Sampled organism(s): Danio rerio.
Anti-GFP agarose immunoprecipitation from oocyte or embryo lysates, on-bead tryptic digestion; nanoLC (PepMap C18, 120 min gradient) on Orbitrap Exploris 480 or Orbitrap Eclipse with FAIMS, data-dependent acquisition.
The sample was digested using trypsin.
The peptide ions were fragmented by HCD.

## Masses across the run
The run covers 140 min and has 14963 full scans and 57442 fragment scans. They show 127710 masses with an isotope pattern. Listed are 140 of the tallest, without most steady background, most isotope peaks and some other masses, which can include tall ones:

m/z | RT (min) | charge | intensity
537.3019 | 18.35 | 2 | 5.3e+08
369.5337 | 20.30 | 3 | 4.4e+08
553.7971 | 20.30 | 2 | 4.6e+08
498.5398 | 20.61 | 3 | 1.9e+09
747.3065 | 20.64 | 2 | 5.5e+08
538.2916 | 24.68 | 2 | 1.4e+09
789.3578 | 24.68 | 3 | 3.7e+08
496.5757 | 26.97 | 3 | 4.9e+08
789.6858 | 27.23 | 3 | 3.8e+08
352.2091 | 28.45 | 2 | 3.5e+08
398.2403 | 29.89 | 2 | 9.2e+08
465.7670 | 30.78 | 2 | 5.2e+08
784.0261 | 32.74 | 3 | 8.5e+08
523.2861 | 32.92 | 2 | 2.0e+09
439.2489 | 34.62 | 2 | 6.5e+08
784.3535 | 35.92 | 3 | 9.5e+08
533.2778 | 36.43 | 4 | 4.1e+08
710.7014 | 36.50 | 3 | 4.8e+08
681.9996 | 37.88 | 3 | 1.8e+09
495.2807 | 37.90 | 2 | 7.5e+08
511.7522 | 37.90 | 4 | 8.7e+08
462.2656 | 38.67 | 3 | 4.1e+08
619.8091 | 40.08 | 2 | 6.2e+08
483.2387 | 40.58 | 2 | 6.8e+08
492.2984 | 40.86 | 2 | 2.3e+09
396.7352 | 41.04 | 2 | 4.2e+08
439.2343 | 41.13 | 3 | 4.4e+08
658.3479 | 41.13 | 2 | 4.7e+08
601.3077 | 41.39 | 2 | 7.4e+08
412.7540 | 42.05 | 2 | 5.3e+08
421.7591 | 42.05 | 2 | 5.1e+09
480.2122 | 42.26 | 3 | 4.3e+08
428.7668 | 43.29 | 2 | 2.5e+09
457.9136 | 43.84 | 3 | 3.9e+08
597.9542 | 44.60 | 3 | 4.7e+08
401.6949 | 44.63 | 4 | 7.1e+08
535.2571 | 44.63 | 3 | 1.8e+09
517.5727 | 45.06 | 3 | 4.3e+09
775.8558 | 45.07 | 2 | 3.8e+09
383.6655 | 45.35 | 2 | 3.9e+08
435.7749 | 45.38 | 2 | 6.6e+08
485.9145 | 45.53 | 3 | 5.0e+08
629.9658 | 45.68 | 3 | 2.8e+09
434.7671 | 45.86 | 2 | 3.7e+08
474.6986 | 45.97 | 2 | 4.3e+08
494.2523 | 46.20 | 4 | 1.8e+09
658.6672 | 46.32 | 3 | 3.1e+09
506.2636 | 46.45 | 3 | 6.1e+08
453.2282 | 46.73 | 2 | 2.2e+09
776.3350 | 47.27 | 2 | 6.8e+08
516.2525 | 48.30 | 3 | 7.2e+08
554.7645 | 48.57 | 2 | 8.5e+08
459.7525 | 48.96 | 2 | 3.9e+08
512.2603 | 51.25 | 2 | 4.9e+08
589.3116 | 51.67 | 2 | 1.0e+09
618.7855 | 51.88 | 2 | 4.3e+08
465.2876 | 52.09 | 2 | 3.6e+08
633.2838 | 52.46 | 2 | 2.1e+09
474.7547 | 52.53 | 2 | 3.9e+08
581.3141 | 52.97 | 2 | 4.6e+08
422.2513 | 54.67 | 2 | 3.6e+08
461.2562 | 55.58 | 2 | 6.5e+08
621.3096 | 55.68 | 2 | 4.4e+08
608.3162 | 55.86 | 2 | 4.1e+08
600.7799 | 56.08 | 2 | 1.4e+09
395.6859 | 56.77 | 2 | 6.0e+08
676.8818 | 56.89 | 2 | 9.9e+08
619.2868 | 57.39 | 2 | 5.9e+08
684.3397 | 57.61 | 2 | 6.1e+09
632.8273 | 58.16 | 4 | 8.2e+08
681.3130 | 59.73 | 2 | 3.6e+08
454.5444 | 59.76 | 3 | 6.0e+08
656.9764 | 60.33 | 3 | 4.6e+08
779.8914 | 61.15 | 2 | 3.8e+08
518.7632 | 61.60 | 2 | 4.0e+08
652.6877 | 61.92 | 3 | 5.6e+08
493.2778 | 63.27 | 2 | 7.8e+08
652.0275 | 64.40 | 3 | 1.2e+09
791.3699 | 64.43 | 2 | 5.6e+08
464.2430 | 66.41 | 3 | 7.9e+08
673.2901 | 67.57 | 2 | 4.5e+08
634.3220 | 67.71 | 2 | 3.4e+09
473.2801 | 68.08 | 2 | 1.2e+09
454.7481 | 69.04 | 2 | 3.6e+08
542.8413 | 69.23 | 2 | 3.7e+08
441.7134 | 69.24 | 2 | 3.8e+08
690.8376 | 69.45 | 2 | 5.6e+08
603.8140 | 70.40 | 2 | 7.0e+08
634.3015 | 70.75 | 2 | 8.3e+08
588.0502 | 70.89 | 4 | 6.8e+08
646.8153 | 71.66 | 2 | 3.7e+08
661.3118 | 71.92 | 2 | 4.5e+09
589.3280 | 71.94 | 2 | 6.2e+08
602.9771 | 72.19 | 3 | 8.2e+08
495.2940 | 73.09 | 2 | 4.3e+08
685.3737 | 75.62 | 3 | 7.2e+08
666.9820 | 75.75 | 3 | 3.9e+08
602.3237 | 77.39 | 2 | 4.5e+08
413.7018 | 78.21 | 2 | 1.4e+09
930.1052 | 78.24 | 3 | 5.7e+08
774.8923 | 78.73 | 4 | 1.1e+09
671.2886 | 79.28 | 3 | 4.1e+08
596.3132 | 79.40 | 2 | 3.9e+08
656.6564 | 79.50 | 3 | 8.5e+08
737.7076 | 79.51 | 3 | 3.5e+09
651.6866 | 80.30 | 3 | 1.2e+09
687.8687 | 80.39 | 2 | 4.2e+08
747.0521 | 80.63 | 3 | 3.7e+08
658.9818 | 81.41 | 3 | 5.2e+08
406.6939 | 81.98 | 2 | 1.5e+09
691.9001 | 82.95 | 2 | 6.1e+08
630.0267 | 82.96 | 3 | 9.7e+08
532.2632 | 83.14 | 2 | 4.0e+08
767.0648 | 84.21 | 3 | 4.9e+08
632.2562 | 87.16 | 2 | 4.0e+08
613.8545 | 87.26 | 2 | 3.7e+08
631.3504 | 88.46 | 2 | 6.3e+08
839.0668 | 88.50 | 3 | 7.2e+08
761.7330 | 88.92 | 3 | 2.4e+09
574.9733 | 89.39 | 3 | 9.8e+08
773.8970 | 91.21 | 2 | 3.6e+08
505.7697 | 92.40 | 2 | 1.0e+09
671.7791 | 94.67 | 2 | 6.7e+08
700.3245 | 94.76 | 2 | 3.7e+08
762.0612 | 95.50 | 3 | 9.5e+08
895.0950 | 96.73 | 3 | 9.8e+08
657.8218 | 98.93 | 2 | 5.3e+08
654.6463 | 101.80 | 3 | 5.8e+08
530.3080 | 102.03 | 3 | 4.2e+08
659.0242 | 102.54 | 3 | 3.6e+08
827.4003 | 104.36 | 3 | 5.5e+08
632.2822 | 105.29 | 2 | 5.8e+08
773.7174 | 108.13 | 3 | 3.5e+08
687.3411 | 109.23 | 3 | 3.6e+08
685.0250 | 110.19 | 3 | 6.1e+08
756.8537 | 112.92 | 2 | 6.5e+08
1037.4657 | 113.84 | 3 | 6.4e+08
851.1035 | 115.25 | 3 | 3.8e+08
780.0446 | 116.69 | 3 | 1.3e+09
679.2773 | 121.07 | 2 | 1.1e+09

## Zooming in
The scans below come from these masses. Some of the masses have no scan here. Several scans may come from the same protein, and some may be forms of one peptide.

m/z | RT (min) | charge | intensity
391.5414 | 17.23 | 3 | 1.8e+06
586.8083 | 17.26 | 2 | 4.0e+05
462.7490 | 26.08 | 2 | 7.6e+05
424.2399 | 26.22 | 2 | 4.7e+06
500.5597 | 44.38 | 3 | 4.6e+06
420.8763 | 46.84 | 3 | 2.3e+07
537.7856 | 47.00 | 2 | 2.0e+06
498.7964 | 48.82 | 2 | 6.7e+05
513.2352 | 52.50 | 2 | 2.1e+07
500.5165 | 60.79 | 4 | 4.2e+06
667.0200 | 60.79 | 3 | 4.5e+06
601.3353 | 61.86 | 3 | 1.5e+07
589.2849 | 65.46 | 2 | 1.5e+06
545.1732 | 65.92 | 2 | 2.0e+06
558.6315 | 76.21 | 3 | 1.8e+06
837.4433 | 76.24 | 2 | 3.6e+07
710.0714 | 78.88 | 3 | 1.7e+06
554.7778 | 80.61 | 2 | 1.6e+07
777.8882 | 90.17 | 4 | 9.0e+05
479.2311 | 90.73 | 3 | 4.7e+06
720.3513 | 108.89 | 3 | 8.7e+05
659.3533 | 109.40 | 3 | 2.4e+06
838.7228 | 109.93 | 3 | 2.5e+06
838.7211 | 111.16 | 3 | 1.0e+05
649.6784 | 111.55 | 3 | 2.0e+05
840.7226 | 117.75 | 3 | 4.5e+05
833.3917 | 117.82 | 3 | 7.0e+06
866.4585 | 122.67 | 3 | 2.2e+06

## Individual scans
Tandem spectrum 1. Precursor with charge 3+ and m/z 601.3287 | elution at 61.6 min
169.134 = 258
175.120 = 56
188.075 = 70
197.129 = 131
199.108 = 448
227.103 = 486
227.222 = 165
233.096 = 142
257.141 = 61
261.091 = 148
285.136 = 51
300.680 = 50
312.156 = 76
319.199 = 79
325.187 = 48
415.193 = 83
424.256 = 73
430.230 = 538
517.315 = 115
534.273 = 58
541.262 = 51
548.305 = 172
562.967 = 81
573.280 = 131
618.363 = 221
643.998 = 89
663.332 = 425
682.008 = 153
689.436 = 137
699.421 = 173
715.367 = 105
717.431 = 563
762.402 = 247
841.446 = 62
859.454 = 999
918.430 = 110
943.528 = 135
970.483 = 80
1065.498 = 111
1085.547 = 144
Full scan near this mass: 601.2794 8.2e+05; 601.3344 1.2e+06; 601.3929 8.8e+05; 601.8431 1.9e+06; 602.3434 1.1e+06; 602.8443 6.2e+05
Likeliest peptide: KFAGLTVPEPVDTQTAK 0.99
From: ATP synthase subunit d, mitochondrial (atp5pd, Q6PC77)
Marked peaks: 169.134 is internal VP-CO; 197.129 is internal VP; 199.108 is internal PE-CO; 227.103 is internal PE; 300.680 is b6-H2O++; 312.156 is internal PVD; 319.199 is y3+; 430.230 is y8++; 517.315 is b5+; 534.273 is y10-H2O++; 541.262 is internal PVDTQ; 548.305 is y5+; 618.363 is b6+; 663.332 is y6+; 689.436 is a7+; 699.421 is b7-H2O+; 717.431 is b7+; 762.402 is y7+; 841.446 is y8-H2O+; 859.454 is y8+; 943.528 is b9+; 970.483 is y9-H2O+; 1085.547 is y10+

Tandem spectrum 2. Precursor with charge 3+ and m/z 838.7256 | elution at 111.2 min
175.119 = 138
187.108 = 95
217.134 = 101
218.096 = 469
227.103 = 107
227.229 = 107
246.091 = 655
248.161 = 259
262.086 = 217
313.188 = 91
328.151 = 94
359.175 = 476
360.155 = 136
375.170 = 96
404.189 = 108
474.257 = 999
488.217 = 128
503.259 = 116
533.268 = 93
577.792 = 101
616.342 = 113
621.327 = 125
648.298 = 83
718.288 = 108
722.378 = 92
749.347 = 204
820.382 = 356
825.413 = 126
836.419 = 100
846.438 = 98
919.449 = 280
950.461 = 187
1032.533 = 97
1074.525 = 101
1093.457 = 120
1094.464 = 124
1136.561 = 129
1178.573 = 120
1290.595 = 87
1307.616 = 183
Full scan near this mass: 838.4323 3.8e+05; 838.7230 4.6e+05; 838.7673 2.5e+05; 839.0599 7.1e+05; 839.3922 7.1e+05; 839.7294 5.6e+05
Likeliest peptide: NMIPFDQM[+15.9949]TIEDLNNTFPETK 0.90; else NM[+15.9949]IPFDQMTIEDLNNTFPETK 0.10
Same sequence; the site is what is uncertain.
From: ATP synthase subunit d, mitochondrial (atp5pd, Q6PC77)
Marked peaks for the leading candidate: 218.096 is a2+; 227.103 is internal PE; 246.091 is b2+; 248.161 is y2+; 328.151 is internal PET; 359.175 is b3+; 360.155 is internal PFD; 474.257 is y4+; 488.217 is internal PFDQ; 621.327 is y5+; 722.378 is y6+; 836.419 is y7+; 950.461 is y8+; 1094.464 is b9+; 1178.573 is y10+; 1290.595 is y11-NH3+; 1307.616 is y11+
Probably mixed in: DVPPSINTTNIDTLLVATDQTER (3+, m/z 838.43): 175.119 is y1+; 533.268 is y4+; 648.298 is y5+; 749.347 is y6+; 820.382 is y7+; 919.449 is y8+; 1032.533 is y9+

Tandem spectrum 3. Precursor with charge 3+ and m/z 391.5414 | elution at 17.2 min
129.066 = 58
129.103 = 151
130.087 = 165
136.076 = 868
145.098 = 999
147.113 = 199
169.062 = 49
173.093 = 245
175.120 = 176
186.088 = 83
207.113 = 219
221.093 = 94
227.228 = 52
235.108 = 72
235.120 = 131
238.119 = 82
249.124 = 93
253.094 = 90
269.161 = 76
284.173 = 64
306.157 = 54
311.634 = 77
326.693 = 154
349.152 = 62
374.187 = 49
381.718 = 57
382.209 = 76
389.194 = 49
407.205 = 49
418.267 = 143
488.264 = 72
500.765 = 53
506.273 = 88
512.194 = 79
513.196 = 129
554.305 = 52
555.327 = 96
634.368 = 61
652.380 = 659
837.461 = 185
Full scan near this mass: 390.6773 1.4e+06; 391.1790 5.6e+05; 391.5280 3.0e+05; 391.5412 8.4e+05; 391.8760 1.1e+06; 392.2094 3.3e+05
Likeliest peptide: TAYGQPHATVK 0.99
From: Zona pellucida protein AX 4 (zpax4, F1R4N4)
Marked peaks: 129.103 is y1-H2O+; 130.087 is y1-NH3+; 136.076 is Imm-Y; 145.098 is a2+; 147.113 is y1+; 173.093 is b2+; 186.088 is internal GQ; 207.113 is internal AY-CO; 221.093 is internal YG; 235.108 is internal AY; 235.120 is internal PH; 269.161 is y5-H2O++; 306.157 is internal PHA; 326.693 is y6++; 349.152 is internal YGQ; 381.718 is y7-H2O++; 382.209 is y7-NH3++; 407.205 is internal PHAT; 418.267 is y4+; 500.765 is y9++; 506.273 is internal PHATV; 555.327 is y5+; 634.368 is y6-H2O+; 652.380 is y6+; 837.461 is y8+

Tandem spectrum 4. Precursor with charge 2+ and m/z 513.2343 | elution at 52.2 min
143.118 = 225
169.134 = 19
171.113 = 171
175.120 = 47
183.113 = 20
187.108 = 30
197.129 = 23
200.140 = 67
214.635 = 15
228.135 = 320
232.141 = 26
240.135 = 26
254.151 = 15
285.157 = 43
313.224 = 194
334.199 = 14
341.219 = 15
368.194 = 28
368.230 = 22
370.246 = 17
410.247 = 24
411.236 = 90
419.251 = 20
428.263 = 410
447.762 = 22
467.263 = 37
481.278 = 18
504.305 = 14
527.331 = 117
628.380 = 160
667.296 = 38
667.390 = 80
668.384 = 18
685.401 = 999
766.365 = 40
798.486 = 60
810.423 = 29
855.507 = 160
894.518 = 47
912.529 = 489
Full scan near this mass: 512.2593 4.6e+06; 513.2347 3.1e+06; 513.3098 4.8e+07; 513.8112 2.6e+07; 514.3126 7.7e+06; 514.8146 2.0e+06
Likeliest peptide: AGMVDEFEK 0.90
From: ATP synthase subunit d, mitochondrial (atp5pd, Q6PC77)
Marked peaks: 667.296 is y5+; 766.365 is y6+

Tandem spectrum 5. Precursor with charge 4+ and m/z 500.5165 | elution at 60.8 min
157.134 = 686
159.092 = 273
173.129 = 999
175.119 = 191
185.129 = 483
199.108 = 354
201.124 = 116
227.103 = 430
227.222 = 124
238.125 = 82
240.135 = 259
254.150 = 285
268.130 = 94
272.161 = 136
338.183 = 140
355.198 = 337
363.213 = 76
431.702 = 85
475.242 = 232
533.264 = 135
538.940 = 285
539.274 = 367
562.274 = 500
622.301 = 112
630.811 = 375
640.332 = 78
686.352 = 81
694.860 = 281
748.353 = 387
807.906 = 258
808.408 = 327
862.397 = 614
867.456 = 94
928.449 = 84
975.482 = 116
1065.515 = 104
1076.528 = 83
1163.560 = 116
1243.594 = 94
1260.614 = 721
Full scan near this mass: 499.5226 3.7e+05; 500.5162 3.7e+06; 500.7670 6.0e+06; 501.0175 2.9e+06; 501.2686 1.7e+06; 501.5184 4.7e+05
Likeliest peptide: LASLPEKPSTINWSHYR 0.99
From: ATP synthase subunit d, mitochondrial (atp5pd, Q6PC77)
Marked peaks: 157.134 is a2+; 159.092 is Imm-W; 173.129 is internal SL-CO; 175.119 is y1+; 185.129 is b2+; 199.108 is internal PE-CO; 201.124 is internal SL; 227.103 is internal PE; 238.125 is y3++; 254.150 is b3-H2O+; 272.161 is b3+; 338.183 is y2+; 355.198 is internal PEK; 431.702 is y6++; 475.242 is y3+; 538.940 is y13+++; 539.274 is y13+++ isotope; 562.274 is y4+; 622.301 is y10-NH3++; 630.811 is y10++; 640.332 is internal PEKPST; 694.860 is y11++; 748.353 is y5+; 807.906 is y13++; 808.408 is y13++ isotope; 862.397 is y6+; 975.482 is y7+; 1076.528 is y8+; 1163.560 is y9+; 1243.594 is y10-NH3+; 1260.614 is y10+

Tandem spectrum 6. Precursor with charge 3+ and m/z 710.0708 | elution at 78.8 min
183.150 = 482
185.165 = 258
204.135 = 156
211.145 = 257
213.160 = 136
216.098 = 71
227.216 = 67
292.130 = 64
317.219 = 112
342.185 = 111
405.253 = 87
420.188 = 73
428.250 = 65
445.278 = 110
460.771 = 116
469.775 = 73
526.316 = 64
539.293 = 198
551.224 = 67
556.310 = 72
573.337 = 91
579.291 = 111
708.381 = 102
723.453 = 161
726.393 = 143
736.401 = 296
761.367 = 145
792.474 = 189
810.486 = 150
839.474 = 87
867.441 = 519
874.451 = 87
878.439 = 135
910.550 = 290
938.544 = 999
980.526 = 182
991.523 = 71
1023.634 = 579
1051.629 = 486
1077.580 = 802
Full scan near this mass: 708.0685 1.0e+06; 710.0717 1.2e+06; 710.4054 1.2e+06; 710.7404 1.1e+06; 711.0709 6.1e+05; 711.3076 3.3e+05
Likeliest peptide: VLSRPVASQLPIMYQQLGK 0.99
From: Prohibitin-2a isoform X1 (phb2a, A0AC58GFD7)
Marked peaks: 183.150 is internal LP-CO; 185.165 is a2+; 204.135 is y2+; 211.145 is internal LP; 213.160 is b2+; 216.098 is internal SQ; 292.130 is internal YQ; 317.219 is y3+; 342.185 is internal PIM; 420.188 is internal YQQ; 428.250 is y4-NH3+; 445.278 is y4+; 460.771 is b9-H2O++; 469.775 is b9++; 526.316 is b10++; 539.293 is y9++; 556.310 is y5-NH3+; 573.337 is y5+; 723.453 is b7+; 736.401 is y6+; 761.367 is internal PIMYQQ; 792.474 is b8-H2O+; 810.486 is b8+; 867.441 is y7+; 910.550 is a9+; 938.544 is b9+; 980.526 is y8+; 1023.634 is a10+; 1051.629 is b10+; 1077.580 is y9+

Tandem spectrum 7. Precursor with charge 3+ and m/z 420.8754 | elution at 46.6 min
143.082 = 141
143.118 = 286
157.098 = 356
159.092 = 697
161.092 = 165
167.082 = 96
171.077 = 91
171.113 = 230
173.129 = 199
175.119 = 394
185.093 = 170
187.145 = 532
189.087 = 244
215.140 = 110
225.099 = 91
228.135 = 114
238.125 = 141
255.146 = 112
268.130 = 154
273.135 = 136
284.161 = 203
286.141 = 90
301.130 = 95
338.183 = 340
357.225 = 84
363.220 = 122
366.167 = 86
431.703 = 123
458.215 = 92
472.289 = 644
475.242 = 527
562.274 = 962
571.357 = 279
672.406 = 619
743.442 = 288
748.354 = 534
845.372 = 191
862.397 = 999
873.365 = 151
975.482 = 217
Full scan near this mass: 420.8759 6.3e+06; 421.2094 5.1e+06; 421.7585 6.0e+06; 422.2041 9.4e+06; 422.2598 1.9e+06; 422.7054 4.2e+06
Relative to scan 5, this peptide measures about 738.43 Da lighter. Shared peaks include scan 5's y2+, y3+, y3++, y4+, y5+, y6+, y6++ and y7+.
Likeliest peptide: PSTINWSHYR 0.99
From: ATP synthase subunit d, mitochondrial (atp5pd, Q6PC77)
Marked peaks: 157.098 is a2+; 159.092 is Imm-W; 161.092 is internal ST-CO; 167.082 is b2-H2O+; 171.077 is internal ST-H2O; 175.119 is y1+; 185.093 is b2+; 187.145 is internal TI-CO; 189.087 is internal ST; 215.140 is internal TI; 225.099 is internal SH; 228.135 is internal IN; 238.125 is y3++; 268.130 is b3-H2O+; 273.135 is internal NW-CO; 286.141 is b3+; 301.130 is internal NW; 338.183 is y2+; 366.167 is y5-NH3++; 431.703 is y6++; 458.215 is y3-NH3+; 475.242 is y3+; 562.274 is y4+; 748.354 is y5+; 845.372 is y6-NH3+; 862.397 is y6+; 975.482 is y7+

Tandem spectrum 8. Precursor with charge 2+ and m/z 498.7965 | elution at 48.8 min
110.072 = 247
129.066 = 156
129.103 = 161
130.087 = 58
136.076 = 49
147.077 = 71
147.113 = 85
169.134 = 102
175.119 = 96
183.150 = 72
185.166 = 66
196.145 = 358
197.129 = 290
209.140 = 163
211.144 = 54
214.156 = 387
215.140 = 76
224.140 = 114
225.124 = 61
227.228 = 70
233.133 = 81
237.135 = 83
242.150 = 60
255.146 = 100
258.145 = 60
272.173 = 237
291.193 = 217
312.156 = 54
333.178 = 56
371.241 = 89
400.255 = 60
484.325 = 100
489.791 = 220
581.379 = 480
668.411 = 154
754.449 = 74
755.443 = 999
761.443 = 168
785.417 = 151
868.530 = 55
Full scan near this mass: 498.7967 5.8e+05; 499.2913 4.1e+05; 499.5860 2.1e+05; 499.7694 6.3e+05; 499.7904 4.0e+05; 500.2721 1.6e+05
Likeliest peptide: QISSPLVPR 0.99
From: Zona pellucida protein AX 4 (zpax4, F1R4N4)
Marked peaks: 169.134 is internal VP-CO; 175.119 is y1+; 183.150 is internal PL-CO; 197.129 is internal VP; 211.144 is internal PL; 214.156 is a2+; 224.140 is b2-H2O+; 225.124 is b2-NH3+; 242.150 is b2+; 255.146 is y2-NH3+; 272.173 is y2+; 291.193 is y5++; 312.156 is b3-NH3+; 371.241 is y3+; 484.325 is y4+; 489.791 is p-H2O++; 581.379 is y5+; 668.411 is y6+; 755.443 is y7+; 868.530 is y8+

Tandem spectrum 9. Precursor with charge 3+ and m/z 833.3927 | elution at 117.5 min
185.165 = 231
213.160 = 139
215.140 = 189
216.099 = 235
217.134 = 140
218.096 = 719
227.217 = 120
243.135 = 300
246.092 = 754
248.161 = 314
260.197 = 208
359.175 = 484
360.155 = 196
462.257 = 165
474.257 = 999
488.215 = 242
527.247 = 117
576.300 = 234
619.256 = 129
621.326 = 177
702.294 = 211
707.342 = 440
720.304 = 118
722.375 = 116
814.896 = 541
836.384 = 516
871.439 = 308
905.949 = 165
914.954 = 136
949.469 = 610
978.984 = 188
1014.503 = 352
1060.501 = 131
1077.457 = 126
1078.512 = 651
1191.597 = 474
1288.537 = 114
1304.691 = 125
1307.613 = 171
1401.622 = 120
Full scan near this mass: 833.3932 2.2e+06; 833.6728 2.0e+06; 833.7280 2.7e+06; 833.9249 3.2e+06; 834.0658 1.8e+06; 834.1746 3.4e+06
Against scan 2, this peptide measures about 16.00 Da lighter. Shared peaks include scan 2's b2+, b3+, y2+, y4+, y5+, y6+ and y11+.
Likeliest peptide: NMIPFDQMTIEDLNNTFPETK 0.90
From: ATP synthase subunit d, mitochondrial (atp5pd, Q6PC77)
Marked peaks: 218.096 is a2+; 246.092 is b2+; 248.161 is y2+; 359.175 is b3+; 360.155 is internal PFD; 474.257 is y4+; 488.215 is internal PFDQ; 619.256 is internal PFDQM; 621.326 is y5+; 720.304 is internal PFDQMT; 722.375 is y6+; 1307.613 is y11+

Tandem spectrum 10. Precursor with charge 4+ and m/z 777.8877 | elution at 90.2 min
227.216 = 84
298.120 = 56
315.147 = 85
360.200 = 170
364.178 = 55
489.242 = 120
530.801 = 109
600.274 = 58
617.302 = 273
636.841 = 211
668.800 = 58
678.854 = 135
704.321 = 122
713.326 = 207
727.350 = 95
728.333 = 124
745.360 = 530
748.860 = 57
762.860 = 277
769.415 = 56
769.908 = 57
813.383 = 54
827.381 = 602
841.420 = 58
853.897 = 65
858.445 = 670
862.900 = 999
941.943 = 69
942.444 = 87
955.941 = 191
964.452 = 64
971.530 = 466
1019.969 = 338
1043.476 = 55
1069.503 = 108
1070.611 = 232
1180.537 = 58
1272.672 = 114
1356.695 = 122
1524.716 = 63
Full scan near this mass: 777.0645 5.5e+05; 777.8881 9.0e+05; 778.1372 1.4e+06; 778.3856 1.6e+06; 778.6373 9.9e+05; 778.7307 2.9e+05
Likeliest peptide: AEFSETHAVAHSSAVEAWQVILQQEGQR 0.99
From: Zona pellucida protein AX 4 (zpax4, F1R4N4)
Marked peaks: 315.147 is internal WQ; 360.200 is y3+; 364.178 is y6-H2O++; 489.242 is y4+; 600.274 is y5-NH3+; 617.302 is y5+; 668.800 is b13-H2O++; 704.321 is b14-H2O++; 713.326 is b14++; 727.350 is y6-H2O+; 728.333 is y6-NH3+; 745.360 is y6+; 762.860 is b15++; 827.381 is b16++; 841.420 is y7-NH3+; 853.897 is b17-H2O++; 858.445 is y7+; 862.900 is b17++; 955.941 is b18++; 971.530 is y8+; 1019.969 is b19++; 1043.476 is b10+; 1069.503 is b20++; 1180.537 is b11+; 1524.716 is b15+

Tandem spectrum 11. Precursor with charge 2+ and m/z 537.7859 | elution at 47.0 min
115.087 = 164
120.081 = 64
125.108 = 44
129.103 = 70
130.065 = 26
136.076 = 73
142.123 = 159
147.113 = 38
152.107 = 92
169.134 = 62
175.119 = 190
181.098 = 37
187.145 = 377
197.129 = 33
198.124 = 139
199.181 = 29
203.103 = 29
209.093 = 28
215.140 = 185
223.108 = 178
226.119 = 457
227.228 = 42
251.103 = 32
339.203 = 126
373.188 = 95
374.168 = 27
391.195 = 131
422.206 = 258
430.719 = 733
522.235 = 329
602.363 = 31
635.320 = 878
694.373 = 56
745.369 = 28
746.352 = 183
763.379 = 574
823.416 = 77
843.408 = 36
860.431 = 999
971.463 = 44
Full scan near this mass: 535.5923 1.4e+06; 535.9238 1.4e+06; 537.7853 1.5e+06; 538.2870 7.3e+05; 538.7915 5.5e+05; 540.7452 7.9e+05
Likeliest peptide: LTPQLMSER 0.99
From: Zona pellucida protein AX 4 (zpax4, F1R4N4)
Marked peaks: 175.119 is y1+; 187.145 is a2+; 197.129 is b2-H2O+; 198.124 is internal PQ-CO; 215.140 is b2+; 226.119 is internal PQ; 339.203 is internal PQL; 373.188 is y3-H2O+; 374.168 is y3-NH3+; 391.195 is y3+; 422.206 is y7-NH3++; 430.719 is y7++; 522.235 is y4+; 635.320 is y5+; 745.369 is y6-H2O+; 746.352 is y6-NH3+; 763.379 is y6+; 843.408 is y7-NH3+; 860.431 is y7+

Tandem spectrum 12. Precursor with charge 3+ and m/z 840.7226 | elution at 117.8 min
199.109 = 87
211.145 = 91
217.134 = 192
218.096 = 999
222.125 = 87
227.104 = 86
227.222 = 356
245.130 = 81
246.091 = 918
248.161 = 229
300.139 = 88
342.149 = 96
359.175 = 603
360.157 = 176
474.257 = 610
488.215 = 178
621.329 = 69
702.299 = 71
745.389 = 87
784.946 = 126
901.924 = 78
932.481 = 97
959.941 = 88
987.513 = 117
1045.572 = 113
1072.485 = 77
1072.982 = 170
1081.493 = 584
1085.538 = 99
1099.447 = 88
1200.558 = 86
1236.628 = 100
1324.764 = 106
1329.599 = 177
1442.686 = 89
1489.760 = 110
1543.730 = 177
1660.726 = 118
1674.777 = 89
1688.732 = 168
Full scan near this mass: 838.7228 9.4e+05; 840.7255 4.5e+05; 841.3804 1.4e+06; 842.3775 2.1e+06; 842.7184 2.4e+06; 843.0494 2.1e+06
Likeliest peptide: no peptide assigned

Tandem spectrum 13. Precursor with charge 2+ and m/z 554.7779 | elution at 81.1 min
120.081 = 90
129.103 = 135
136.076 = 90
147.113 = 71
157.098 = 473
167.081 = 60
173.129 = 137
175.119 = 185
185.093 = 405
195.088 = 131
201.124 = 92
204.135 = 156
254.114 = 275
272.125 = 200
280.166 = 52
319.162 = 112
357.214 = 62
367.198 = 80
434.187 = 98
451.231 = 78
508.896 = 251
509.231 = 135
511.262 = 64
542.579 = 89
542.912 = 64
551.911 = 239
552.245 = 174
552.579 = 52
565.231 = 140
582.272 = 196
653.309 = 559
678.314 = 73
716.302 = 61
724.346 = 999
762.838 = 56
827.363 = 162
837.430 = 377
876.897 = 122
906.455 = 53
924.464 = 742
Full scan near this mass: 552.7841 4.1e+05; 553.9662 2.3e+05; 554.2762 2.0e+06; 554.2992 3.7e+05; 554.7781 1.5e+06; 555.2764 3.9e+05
Likeliest peptide: SPSLAAMFER 0.99
From: TAR DNA-binding protein 43 (tardbpa, Q803N5)
Marked peaks: 120.081 is Imm-F; 157.098 is a2+; 167.081 is b2-H2O+; 173.129 is internal SL-CO; 175.119 is y1+; 185.093 is b2+; 201.124 is internal SL; 254.114 is b3-H2O+; 272.125 is b3+; 367.198 is b4-H2O+; 451.231 is y3+; 511.262 is y9++; 582.272 is y4+; 653.309 is y5+; 724.346 is y6+; 837.430 is y7+; 906.455 is y8-H2O+; 924.464 is y8+

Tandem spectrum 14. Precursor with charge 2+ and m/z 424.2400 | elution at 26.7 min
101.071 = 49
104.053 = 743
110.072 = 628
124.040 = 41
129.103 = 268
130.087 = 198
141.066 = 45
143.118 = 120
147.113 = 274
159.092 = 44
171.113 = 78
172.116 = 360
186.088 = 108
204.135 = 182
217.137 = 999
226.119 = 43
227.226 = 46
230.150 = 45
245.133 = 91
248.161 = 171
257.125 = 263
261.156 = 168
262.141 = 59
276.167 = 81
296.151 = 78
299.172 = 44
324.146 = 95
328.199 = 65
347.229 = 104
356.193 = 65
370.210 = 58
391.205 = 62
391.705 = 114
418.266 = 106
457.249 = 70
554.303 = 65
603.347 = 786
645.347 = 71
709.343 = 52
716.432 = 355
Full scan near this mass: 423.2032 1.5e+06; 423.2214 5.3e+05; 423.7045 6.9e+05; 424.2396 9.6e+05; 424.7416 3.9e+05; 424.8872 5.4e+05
Likeliest peptide: MLGQAVTK 0.99
From: Prohibitin-2a isoform X1 (phb2a, A0AC58GFD7)
Marked peaks: 101.071 is Imm-Q; 104.053 is Imm-M; 129.103 is y1-H2O+; 130.087 is y1-NH3+; 143.118 is internal LG-CO; 147.113 is y1+; 171.113 is internal LG; 186.088 is internal GQ; 217.137 is a2+; 230.150 is y2-H2O+; 245.133 is b2+; 248.161 is y2+; 257.125 is internal GQA; 299.172 is internal LGQ; 347.229 is y3+; 356.193 is internal GQAV; 370.210 is internal LGQA; 418.266 is y4+; 603.347 is y6+; 716.432 is y7+

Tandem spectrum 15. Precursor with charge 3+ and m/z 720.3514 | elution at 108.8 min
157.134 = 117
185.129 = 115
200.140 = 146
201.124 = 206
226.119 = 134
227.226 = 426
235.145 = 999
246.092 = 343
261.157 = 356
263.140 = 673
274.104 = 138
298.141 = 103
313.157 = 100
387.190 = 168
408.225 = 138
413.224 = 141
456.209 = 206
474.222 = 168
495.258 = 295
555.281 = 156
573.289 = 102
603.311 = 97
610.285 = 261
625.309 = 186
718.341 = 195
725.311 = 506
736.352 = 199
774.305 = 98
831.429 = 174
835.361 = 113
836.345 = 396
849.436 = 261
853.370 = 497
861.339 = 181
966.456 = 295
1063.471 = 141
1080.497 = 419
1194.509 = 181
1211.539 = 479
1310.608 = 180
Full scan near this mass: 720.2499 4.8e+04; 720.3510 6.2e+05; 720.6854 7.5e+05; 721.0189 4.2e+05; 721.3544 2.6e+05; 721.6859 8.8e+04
Likeliest peptide: VYLSADSLVMNLQDDSFNK 0.99
From: a variant or close relative of Prohibitin-2a isoform X1 (phb2a, A0AC58GFD7)
Marked peaks: 201.124 is internal LS; 235.145 is a2+; 246.092 is internal MN; 261.157 is y2+; 263.140 is b2+; 274.104 is internal SAD; 387.190 is internal LSAD; 408.225 is y3+; 495.258 is y4+; 610.285 is y5+; 718.341 is b7-H2O+; 725.311 is y6+; 736.352 is b7+; 831.429 is b8-H2O+; 835.361 is y7-H2O+; 836.345 is y7-NH3+; 849.436 is b8+; 853.370 is y7+; 966.456 is y8+; 1063.471 is y9-NH3+; 1080.497 is y9+; 1194.509 is y10-NH3+; 1211.539 is y10+; 1310.608 is y11+

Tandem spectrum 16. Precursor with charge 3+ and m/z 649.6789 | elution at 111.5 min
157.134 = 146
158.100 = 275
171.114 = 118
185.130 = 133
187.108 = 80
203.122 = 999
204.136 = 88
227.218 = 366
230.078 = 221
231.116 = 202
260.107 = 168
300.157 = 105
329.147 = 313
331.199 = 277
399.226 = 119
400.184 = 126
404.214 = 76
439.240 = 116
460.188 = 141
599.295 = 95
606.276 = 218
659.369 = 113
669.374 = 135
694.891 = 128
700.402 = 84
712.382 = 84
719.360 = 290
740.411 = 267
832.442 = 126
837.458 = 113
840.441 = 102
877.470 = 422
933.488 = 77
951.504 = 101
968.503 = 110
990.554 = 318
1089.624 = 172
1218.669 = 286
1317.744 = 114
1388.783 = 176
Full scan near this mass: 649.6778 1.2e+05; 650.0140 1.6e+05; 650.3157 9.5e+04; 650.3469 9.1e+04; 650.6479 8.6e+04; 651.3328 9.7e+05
Likeliest peptide: MVNDVAVEVIHATVFFR 0.99
From: Zona pellucida protein AX 4 (zpax4, F1R4N4)
Marked peaks: 171.114 is internal VA; 203.122 is a2+; 230.078 is internal ND; 231.116 is b2+; 300.157 is internal AVE; 329.147 is internal VND; 399.226 is internal VAVE; 400.184 is internal NDVA; 439.240 is y7++; 460.188 is b4+; 659.369 is y11++; 669.374 is y5+; 694.891 is y12++; 740.411 is y6+; 877.470 is y7+; 990.554 is y8+; 1089.624 is y9+; 1218.669 is y10+; 1317.744 is y11+; 1388.783 is y12+
Probably mixed in: MQAELDNVNTLLSDAEGK (3+, m/z 649.98): 204.136 is y2+; 260.107 is b2+; 404.214 is y4+; 606.276 is y6+; 719.360 is y7+; 832.442 is y8+; 933.488 is y9+

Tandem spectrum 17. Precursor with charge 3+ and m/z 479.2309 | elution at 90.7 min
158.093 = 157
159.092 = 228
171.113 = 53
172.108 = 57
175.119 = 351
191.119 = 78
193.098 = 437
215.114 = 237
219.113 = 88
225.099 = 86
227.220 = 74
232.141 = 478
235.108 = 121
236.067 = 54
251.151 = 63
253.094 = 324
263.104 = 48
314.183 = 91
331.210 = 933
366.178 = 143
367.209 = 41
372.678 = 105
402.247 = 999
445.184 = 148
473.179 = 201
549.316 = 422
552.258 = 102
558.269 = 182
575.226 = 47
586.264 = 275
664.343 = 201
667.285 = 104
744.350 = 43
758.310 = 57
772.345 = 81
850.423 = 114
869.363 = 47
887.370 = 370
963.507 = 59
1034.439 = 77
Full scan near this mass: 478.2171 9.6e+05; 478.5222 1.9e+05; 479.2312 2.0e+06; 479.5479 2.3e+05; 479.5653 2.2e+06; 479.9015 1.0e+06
Likeliest peptide: GYDHLWDFAVGR 0.99
From: Zona pellucida protein AX 4 (zpax4, F1R4N4)
Marked peaks: 158.093 is y1-NH3+; 159.092 is Imm-W; 171.113 is internal AV; 175.119 is y1+; 191.119 is internal FA-CO; 193.098 is a2+; 215.114 is y2-NH3+; 219.113 is internal FA; 225.099 is internal DH-CO; 232.141 is y2+; 235.108 is internal DF-CO; 251.151 is internal HL; 253.094 is internal DH; 263.104 is internal DF; 314.183 is y3-NH3+; 331.210 is y3+; 366.178 is internal DHL; 402.247 is y4+; 445.184 is a4+; 473.179 is b4+; 549.316 is y5+; 552.258 is internal DHLW; 558.269 is a5+; 586.264 is b5+; 664.343 is y6+; 744.350 is a6+; 772.345 is b6+; 850.423 is y7+; 869.363 is b7-H2O+; 887.370 is b7+; 963.507 is y8+; 1034.439 is b8+

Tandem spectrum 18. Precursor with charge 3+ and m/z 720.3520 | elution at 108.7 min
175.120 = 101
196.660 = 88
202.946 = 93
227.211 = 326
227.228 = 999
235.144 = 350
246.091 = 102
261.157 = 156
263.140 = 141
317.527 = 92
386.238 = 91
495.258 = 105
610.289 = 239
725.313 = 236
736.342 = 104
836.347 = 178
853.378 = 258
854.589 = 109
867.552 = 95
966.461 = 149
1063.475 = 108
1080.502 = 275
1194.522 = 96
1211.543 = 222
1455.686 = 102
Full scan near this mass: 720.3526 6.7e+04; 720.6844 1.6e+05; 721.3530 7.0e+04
Same precursor as scan 15 and at about the same time. Recurring here: scan 15's y2+, y4+, y5+, y6+, y7+, y8+, y9+ and y10+.
Likeliest peptide: VYLSADSLVMNLQDDSFNK 0.99
From: a variant or close relative of Prohibitin-2a isoform X1 (phb2a, A0AC58GFD7)
Marked peaks: 235.144 is a2+; 246.091 is internal MN; 261.157 is y2+; 263.140 is b2+; 495.258 is y4+; 610.289 is y5+; 725.313 is y6+; 836.347 is y7-NH3+; 853.378 is y7+; 966.461 is y8+; 1063.475 is y9-NH3+; 1080.502 is y9+; 1194.522 is y10-NH3+; 1211.543 is y10+

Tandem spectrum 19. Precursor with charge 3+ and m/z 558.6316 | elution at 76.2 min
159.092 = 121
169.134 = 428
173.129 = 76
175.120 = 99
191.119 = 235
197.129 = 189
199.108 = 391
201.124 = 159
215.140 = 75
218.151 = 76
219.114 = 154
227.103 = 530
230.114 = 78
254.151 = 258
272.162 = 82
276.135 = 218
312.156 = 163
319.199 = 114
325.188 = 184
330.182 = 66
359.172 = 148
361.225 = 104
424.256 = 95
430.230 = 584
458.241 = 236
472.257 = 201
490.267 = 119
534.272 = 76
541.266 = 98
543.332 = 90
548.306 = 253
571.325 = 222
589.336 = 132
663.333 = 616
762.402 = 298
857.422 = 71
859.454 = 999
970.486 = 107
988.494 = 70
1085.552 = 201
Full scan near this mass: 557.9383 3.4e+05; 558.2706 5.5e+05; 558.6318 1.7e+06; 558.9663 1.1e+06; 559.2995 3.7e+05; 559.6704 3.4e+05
Against scan 1, this peptide measures about 128.09 Da lighter. Shared peaks include that scan's y3+, y5+, y6+, y7+, y8+, y8++ and y10+. Shifted by that mass: that scan's b6+ to 490.267 (b5+ here), b7+ to 589.336 (b6+ here).
Likeliest peptide: FAGLTVPEPVDTQTAK 0.99
From: ATP synthase subunit d, mitochondrial (atp5pd, Q6PC77)
Marked peaks: 169.134 is internal VP-CO; 191.119 is a2+; 197.129 is internal VP; 199.108 is internal PE-CO; 201.124 is y2-NH3+; 215.140 is internal LT; 218.151 is y2+; 219.114 is b2+; 227.103 is internal PE; 230.114 is internal TQ; 254.151 is internal GLT-H2O; 272.162 is internal GLT; 276.135 is b3+; 312.156 is internal PVD; 319.199 is y3+; 430.230 is y8++; 472.257 is b5-H2O+; 490.267 is b5+; 534.272 is y10-H2O++; 541.266 is internal PVDTQ; 548.306 is y5+; 571.325 is b6-H2O+; 589.336 is b6+; 663.333 is y6+; 762.402 is y7+; 859.454 is y8+; 970.486 is y9-H2O+; 988.494 is y9+; 1085.552 is y10+

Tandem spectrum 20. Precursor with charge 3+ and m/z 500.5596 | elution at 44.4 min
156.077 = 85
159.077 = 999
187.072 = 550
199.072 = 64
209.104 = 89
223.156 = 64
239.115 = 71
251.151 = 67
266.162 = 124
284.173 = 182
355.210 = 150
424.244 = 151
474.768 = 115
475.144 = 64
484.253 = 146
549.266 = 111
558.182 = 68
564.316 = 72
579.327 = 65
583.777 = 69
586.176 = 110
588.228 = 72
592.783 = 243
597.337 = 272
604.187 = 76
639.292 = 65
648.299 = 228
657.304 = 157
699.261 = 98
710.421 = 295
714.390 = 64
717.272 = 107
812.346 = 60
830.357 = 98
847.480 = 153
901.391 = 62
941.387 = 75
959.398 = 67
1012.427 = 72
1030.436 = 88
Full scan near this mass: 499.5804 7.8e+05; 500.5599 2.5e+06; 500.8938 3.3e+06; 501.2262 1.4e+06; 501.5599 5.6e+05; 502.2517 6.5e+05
Likeliest peptide: GEESC[+45.9877]THLIEAHK 0.90
From: Cytochrome c oxidase copper chaperone (cox17, Q66I53)
Marked peaks: 159.077 is a2+; 187.072 is b2+; 209.104 is internal AH; 223.156 is internal HL-CO; 239.115 is internal TH; 251.151 is internal HL; 266.162 is y2-H2O+; 284.173 is y2+; 355.210 is y3+; 424.244 is y7++; 474.768 is y8++; 475.144 is internal SC[+45.9877]TH; 484.253 is y4+; 549.266 is y9++; 579.327 is y5-H2O+; 583.777 is y10-H2O++; 592.783 is y10++; 597.337 is y5+; 648.299 is y11-H2O++; 657.304 is y11++; 710.421 is y6+; 847.480 is y7+

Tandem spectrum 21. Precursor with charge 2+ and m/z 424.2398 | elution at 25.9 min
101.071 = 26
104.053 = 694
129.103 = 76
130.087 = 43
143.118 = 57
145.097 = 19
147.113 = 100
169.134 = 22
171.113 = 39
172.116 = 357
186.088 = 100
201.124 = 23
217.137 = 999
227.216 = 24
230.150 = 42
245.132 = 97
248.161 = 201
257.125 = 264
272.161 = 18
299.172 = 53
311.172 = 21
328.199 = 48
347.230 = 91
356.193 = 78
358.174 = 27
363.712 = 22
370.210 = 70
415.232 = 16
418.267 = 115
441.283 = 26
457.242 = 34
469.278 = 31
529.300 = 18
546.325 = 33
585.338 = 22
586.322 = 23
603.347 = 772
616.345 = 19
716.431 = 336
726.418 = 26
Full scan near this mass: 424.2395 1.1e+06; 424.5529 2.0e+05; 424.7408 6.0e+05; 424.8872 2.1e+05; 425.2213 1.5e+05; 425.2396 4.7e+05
Same precursor as scan 14. Shared peaks include scan 14's b2+, y1+, y2+, y3+, y4+, y6+ and y7+.
Likeliest peptide: MLGQAVTK 0.99
From: Prohibitin-2a isoform X1 (phb2a, A0AC58GFD7)
Marked peaks: 101.071 is Imm-Q; 104.053 is Imm-M; 129.103 is y1-H2O+; 130.087 is y1-NH3+; 143.118 is internal LG-CO; 147.113 is y1+; 171.113 is internal LG; 186.088 is internal GQ; 201.124 is y4-NH3++; 217.137 is a2+; 230.150 is y2-H2O+; 245.132 is b2+; 248.161 is y2+; 257.125 is internal GQA; 272.161 is internal AVT; 299.172 is internal LGQ; 347.230 is y3+; 356.193 is internal GQAV; 370.210 is internal LGQA; 415.232 is p-H2O++; 418.267 is y4+; 529.300 is y5-NH3+; 546.325 is y5+; 585.338 is y6-H2O+; 586.322 is y6-NH3+; 603.347 is y6+; 716.431 is y7+

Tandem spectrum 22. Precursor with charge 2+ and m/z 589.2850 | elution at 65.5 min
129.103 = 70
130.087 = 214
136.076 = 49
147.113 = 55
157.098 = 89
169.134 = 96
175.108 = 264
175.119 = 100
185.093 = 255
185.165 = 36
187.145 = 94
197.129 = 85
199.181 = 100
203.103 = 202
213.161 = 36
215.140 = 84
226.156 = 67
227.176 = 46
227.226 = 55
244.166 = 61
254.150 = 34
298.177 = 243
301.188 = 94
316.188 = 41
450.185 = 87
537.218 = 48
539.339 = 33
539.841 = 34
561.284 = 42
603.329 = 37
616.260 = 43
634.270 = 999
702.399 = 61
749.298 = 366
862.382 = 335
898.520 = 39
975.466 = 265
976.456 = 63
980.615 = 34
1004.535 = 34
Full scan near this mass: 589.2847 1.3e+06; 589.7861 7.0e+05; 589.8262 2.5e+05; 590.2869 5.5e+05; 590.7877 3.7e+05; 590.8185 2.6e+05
Likeliest peptide: TTLLDPSC[+45.9877]GPK 0.90
From: Zona pellucida protein AX 4 (zpax4, F1R4N4)
Marked peaks: 129.103 is y1-H2O+; 130.087 is y1-NH3+; 147.113 is y1+; 175.108 is a2+; 185.093 is b2-H2O+; 187.145 is internal TL-CO; 197.129 is internal TL-H2O; 199.181 is internal LL-CO; 203.103 is b2+; 215.140 is internal TL; 226.156 is y2-H2O+; 227.176 is internal LL; 244.166 is y2+; 298.177 is b3-H2O+; 301.188 is y3+; 316.188 is b3+; 450.185 is y4+; 537.218 is y5+; 616.260 is y6-H2O+; 634.270 is y6+; 749.298 is y7+; 862.382 is y8+; 975.466 is y9+

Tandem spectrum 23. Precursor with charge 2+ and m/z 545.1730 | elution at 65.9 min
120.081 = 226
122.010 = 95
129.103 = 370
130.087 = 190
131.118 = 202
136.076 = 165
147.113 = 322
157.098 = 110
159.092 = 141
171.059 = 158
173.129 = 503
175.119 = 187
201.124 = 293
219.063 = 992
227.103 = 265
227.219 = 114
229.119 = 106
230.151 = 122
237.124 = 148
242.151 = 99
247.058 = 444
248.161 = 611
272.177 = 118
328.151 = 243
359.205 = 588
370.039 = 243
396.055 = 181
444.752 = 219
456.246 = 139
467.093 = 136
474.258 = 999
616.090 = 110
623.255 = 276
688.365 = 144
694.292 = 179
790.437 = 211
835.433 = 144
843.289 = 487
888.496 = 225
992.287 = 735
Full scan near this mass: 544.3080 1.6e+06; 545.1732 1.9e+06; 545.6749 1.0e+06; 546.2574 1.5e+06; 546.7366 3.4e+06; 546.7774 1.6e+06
Likeliest peptide: PC[+45.9877]C[+45.9877]AC[+45.9877]PETK 0.90
From: Cytochrome c oxidase copper chaperone (cox17, Q66I53)
Marked peaks: 129.103 is y1-H2O+; 130.087 is y1-NH3+; 147.113 is y1+; 219.063 is a2+; 227.103 is internal PE; 229.119 is y4-NH3++; 230.151 is y2-H2O+; 247.058 is b2+; 248.161 is y2+; 328.151 is internal PET; 370.039 is internal C[+45.9877]C[+45.9877]A; 396.055 is b3+; 456.246 is y4-H2O+; 467.093 is b4+; 474.258 is y4+; 616.090 is b5+; 623.255 is y5+; 694.292 is y6+; 843.289 is y7+; 992.287 is y8+

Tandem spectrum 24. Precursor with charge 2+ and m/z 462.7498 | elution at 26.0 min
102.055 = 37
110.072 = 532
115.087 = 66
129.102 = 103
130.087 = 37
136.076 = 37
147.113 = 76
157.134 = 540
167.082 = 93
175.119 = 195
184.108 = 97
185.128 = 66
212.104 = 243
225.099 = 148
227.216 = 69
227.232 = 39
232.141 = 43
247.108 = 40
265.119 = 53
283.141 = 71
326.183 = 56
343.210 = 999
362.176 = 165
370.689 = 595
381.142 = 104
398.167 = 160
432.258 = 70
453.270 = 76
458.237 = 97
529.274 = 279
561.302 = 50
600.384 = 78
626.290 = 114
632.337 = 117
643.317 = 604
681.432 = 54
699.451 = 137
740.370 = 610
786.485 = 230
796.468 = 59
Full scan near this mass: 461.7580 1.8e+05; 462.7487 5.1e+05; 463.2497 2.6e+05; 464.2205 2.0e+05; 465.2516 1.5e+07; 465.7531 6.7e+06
Likeliest peptide: AIPNADPAR 0.98
From: Zona pellucida protein AX 4 (zpax4, F1R4N4)
Marked peaks: 157.134 is a2+; 175.119 is y1+; 184.108 is internal PN-CO; 185.128 is b2+; 212.104 is internal PN; 283.141 is internal PNA; 326.183 is y3-NH3+; 343.210 is y3+; 362.176 is y7-NH3++; 370.689 is y7++; 398.167 is internal PNAD; 458.237 is y4+; 529.274 is y5+; 626.290 is y6-NH3+; 643.317 is y6+; 740.370 is y7+

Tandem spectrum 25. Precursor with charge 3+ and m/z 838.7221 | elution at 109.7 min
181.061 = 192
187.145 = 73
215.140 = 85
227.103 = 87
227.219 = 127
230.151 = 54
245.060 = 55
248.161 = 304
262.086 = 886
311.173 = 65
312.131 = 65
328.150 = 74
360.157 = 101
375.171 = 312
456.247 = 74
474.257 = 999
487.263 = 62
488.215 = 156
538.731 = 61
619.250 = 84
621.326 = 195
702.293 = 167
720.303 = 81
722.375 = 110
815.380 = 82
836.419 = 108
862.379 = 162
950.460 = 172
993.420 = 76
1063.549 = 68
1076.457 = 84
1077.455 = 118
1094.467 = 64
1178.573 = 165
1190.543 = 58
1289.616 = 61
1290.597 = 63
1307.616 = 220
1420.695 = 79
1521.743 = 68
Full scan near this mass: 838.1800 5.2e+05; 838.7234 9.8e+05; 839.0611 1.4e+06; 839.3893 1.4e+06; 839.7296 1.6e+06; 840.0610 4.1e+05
Same precursor as scan 2, but 2 min earlier. A modification may sit on another residue here, which would move the fragments between the two sites. The peaks in common include that scan's y2+, y4+, y5+, y6+, y7+, y8+, y10+ and y11+.
Likeliest peptide: NM[+15.9949]IPFDQMTIEDLNNTFPETK 0.99
From: ATP synthase subunit d, mitochondrial (atp5pd, Q6PC77)
Marked peaks: 187.145 is internal TI-CO; 215.140 is internal TI; 227.103 is internal PE; 230.151 is y2-H2O+; 245.060 is b2-NH3+; 248.161 is y2+; 262.086 is b2+; 311.173 is b3-CH4SO+; 328.150 is internal PET; 360.157 is internal PFD; 375.171 is b3+; 456.247 is y4-H2O+; 474.257 is y4+; 488.215 is internal PFDQ; 621.326 is y5+; 720.303 is internal PFDQMT; 722.375 is y6+; 836.419 is y7+; 862.379 is b7+; 950.460 is y8+; 993.420 is b8+; 1063.549 is y9+; 1076.457 is b9-H2O+; 1094.467 is b9+; 1178.573 is y10+; 1289.616 is y11-H2O+; 1290.597 is y11-NH3+; 1307.616 is y11+; 1420.695 is y12+; 1521.743 is y13+

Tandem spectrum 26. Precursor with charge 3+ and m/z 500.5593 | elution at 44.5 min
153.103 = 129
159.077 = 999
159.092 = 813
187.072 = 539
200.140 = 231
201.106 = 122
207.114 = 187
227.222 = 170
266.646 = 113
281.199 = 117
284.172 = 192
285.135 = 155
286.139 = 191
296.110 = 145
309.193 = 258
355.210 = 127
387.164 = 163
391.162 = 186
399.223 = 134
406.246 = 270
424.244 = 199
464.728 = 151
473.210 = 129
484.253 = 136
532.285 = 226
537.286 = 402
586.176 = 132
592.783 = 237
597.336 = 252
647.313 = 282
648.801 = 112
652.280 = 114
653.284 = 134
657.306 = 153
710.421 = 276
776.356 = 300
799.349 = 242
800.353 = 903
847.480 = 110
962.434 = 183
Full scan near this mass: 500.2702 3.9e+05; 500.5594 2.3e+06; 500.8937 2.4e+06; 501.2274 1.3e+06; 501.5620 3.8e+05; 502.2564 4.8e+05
The same precursor as scan 20 and at about the same time. The peaks in common include scan 20's y3+, y4+, y5+, y6+, y7+, y7++, y10++ and y11++.
Likeliest peptide: GEESC[+45.9877]THLIEAHK 0.90
From: Cytochrome c oxidase copper chaperone (cox17, Q66I53)
Marked peaks: 159.077 is a2+; 187.072 is b2+; 284.172 is y2+; 355.210 is y3+; 424.244 is y7++; 484.253 is y4+; 592.783 is y10++; 597.336 is y5+; 657.306 is y11++; 710.421 is y6+; 847.480 is y7+

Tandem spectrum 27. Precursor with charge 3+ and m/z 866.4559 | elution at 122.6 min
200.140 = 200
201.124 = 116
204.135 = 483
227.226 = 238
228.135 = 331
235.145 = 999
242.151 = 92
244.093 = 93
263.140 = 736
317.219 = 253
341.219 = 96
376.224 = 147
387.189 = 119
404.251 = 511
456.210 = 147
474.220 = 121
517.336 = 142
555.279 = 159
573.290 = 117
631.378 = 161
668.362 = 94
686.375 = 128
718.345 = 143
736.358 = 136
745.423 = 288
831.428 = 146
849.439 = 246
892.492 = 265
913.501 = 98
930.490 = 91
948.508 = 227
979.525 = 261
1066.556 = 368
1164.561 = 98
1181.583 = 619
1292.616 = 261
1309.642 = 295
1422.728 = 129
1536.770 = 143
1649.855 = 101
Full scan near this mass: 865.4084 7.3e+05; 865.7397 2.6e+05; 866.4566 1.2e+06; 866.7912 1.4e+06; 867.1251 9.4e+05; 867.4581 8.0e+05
Likeliest peptide: VYLSADSLVLNLQDSSFNNLSLGK 0.99
From: Prohibitin-2a isoform X1 (phb2a, A0AC58GFD7)
Marked peaks: 200.140 is internal LN-CO; 201.124 is internal LS; 204.135 is y2+; 228.135 is internal LN; 235.145 is a2+; 242.151 is internal LQ; 244.093 is internal QD; 263.140 is b2+; 317.219 is y3+; 341.219 is internal LNL; 376.224 is b3+; 387.189 is internal LSAD; 404.251 is y4+; 517.336 is y5+; 631.378 is y6+; 718.345 is b7-H2O+; 736.358 is b7+; 745.423 is y7+; 831.428 is b8-H2O+; 849.439 is b8+; 892.492 is y8+; 930.490 is b9-H2O+; 948.508 is b9+; 979.525 is y9+; 1066.556 is y10+; 1164.561 is y11-NH3+; 1181.583 is y11+; 1292.616 is y12-NH3+; 1309.642 is y12+; 1422.728 is y13+; 1536.770 is y14+; 1649.855 is y15+

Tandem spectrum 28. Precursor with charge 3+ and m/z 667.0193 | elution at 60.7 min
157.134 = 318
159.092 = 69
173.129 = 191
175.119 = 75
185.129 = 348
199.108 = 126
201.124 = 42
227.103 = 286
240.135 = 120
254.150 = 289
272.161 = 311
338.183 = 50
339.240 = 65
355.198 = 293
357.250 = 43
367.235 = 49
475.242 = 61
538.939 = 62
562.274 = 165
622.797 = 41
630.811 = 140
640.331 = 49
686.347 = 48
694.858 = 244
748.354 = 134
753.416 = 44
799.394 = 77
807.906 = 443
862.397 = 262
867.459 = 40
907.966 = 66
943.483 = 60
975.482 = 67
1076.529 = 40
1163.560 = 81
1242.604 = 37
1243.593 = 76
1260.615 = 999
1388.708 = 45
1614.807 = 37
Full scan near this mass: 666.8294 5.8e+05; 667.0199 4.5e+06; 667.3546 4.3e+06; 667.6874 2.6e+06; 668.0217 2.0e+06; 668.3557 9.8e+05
Same neutral mass as scan 5, at another charge and at about the same time. Recurring here: scan 5's y6+, y7+, y8+, y9+, y10+, y10++, y11++ and y13++.
Likeliest peptide: LASLPEKPSTINWSHYR 0.99
From: ATP synthase subunit d, mitochondrial (atp5pd, Q6PC77)
Marked peaks: 157.134 is a2+; 159.092 is Imm-W; 173.129 is internal SL-CO; 175.119 is y1+; 185.129 is b2+; 199.108 is internal PE-CO; 201.124 is internal SL; 227.103 is internal PE; 254.150 is b3-H2O+; 272.161 is b3+; 338.183 is y2+; 355.198 is internal PEK; 367.235 is b4-H2O+; 475.242 is y3+; 562.274 is y4+; 630.811 is y10++; 640.331 is internal PEKPST; 686.347 is y11-NH3++; 694.858 is y11++; 748.354 is y5+; 799.394 is y13-NH3++; 807.906 is y13++; 862.397 is y6+; 907.966 is y15++; 943.483 is y16++; 975.482 is y7+; 1076.529 is y8+; 1163.560 is y9+; 1242.604 is y10-H2O+; 1243.593 is y10-NH3+; 1260.615 is y10+; 1388.708 is y11+; 1614.807 is y13+

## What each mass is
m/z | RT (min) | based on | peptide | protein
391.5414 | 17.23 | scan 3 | TAYGQPHATVK | zpax4
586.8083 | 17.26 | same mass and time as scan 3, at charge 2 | TAYGQPHATVK | zpax4
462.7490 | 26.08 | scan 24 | AIPNADPAR | zpax4
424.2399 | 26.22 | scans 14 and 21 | MLGQAVTK | phb2a
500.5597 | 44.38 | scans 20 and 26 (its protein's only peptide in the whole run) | GEESC[+45.9877]THLIEAHK | cox17 (rests on one peptide)
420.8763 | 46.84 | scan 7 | PSTINWSHYR | atp5pd
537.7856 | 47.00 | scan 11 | LTPQLMSER | zpax4
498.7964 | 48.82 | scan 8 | QISSPLVPR | zpax4
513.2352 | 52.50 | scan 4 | AGMVDEFEK | atp5pd
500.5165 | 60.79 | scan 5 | LASLPEKPSTINWSHYR | atp5pd
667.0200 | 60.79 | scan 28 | LASLPEKPSTINWSHYR | atp5pd
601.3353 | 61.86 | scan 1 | KFAGLTVPEPVDTQTAK | atp5pd
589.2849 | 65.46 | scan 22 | TTLLDPSC[+45.9877]GPK | zpax4
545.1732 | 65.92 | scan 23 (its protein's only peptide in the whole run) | PC[+45.9877]C[+45.9877]AC[+45.9877]PETK | cox17 (rests on one peptide)
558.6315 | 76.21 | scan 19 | FAGLTVPEPVDTQTAK | atp5pd
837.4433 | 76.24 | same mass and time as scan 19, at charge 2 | FAGLTVPEPVDTQTAK | atp5pd
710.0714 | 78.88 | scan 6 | VLSRPVASQLPIMYQQLGK | phb2a
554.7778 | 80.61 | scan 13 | SPSLAAMFER | tardbpa
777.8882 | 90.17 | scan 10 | AEFSETHAVAHSSAVEAWQVILQQEGQR | zpax4
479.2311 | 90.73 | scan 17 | GYDHLWDFAVGR | zpax4
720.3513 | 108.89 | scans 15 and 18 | VYLSADSLVMNLQDDSFNK | a variant or close relative of phb2a
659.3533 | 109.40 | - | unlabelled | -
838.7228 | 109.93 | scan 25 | NM[+15.9949]IPFDQMTIEDLNNTFPETK | atp5pd
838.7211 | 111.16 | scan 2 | NMIPFDQM[+15.9949]TIEDLNNTFPETK (site uncertain) | atp5pd
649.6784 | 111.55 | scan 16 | MVNDVAVEVIHATVFFR | zpax4
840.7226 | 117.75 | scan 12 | unlabelled | -
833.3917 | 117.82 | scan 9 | NMIPFDQMTIEDLNNTFPETK | atp5pd
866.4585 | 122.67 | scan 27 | VYLSADSLVLNLQDSSFNNLSLGK | phb2a

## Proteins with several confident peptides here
- Scans 1, 2, 4, 5, 7, 9, 19, 25 and 28: 6 peptides of ATP synthase subunit d, mitochondrial (atp5pd, Q6PC77). These scans cover residues 42-58, 64-89 and 124-144 of its 161 residues.
- Scans 3, 8, 10, 11, 16, 17, 22 and 24: 8 peptides of Zona pellucida protein AX 4 (zpax4, F1R4N4). These scans cover residues 176-203, 230-257, 385-393, 530-541, 544-552 and 633-652 of its 833 residues.
- Scans 6, 14, 15, 18, 21 and 27: 4 peptides of Prohibitin-2a isoform X1 (phb2a, A0AC58GFD7) or of its close relatives.
- Scans 20, 23 and 26: 2 peptides of Cytochrome c oxidase copper chaperone (cox17, Q66I53). These scans cover residues 27-35 and 46-58 of its 68 residues.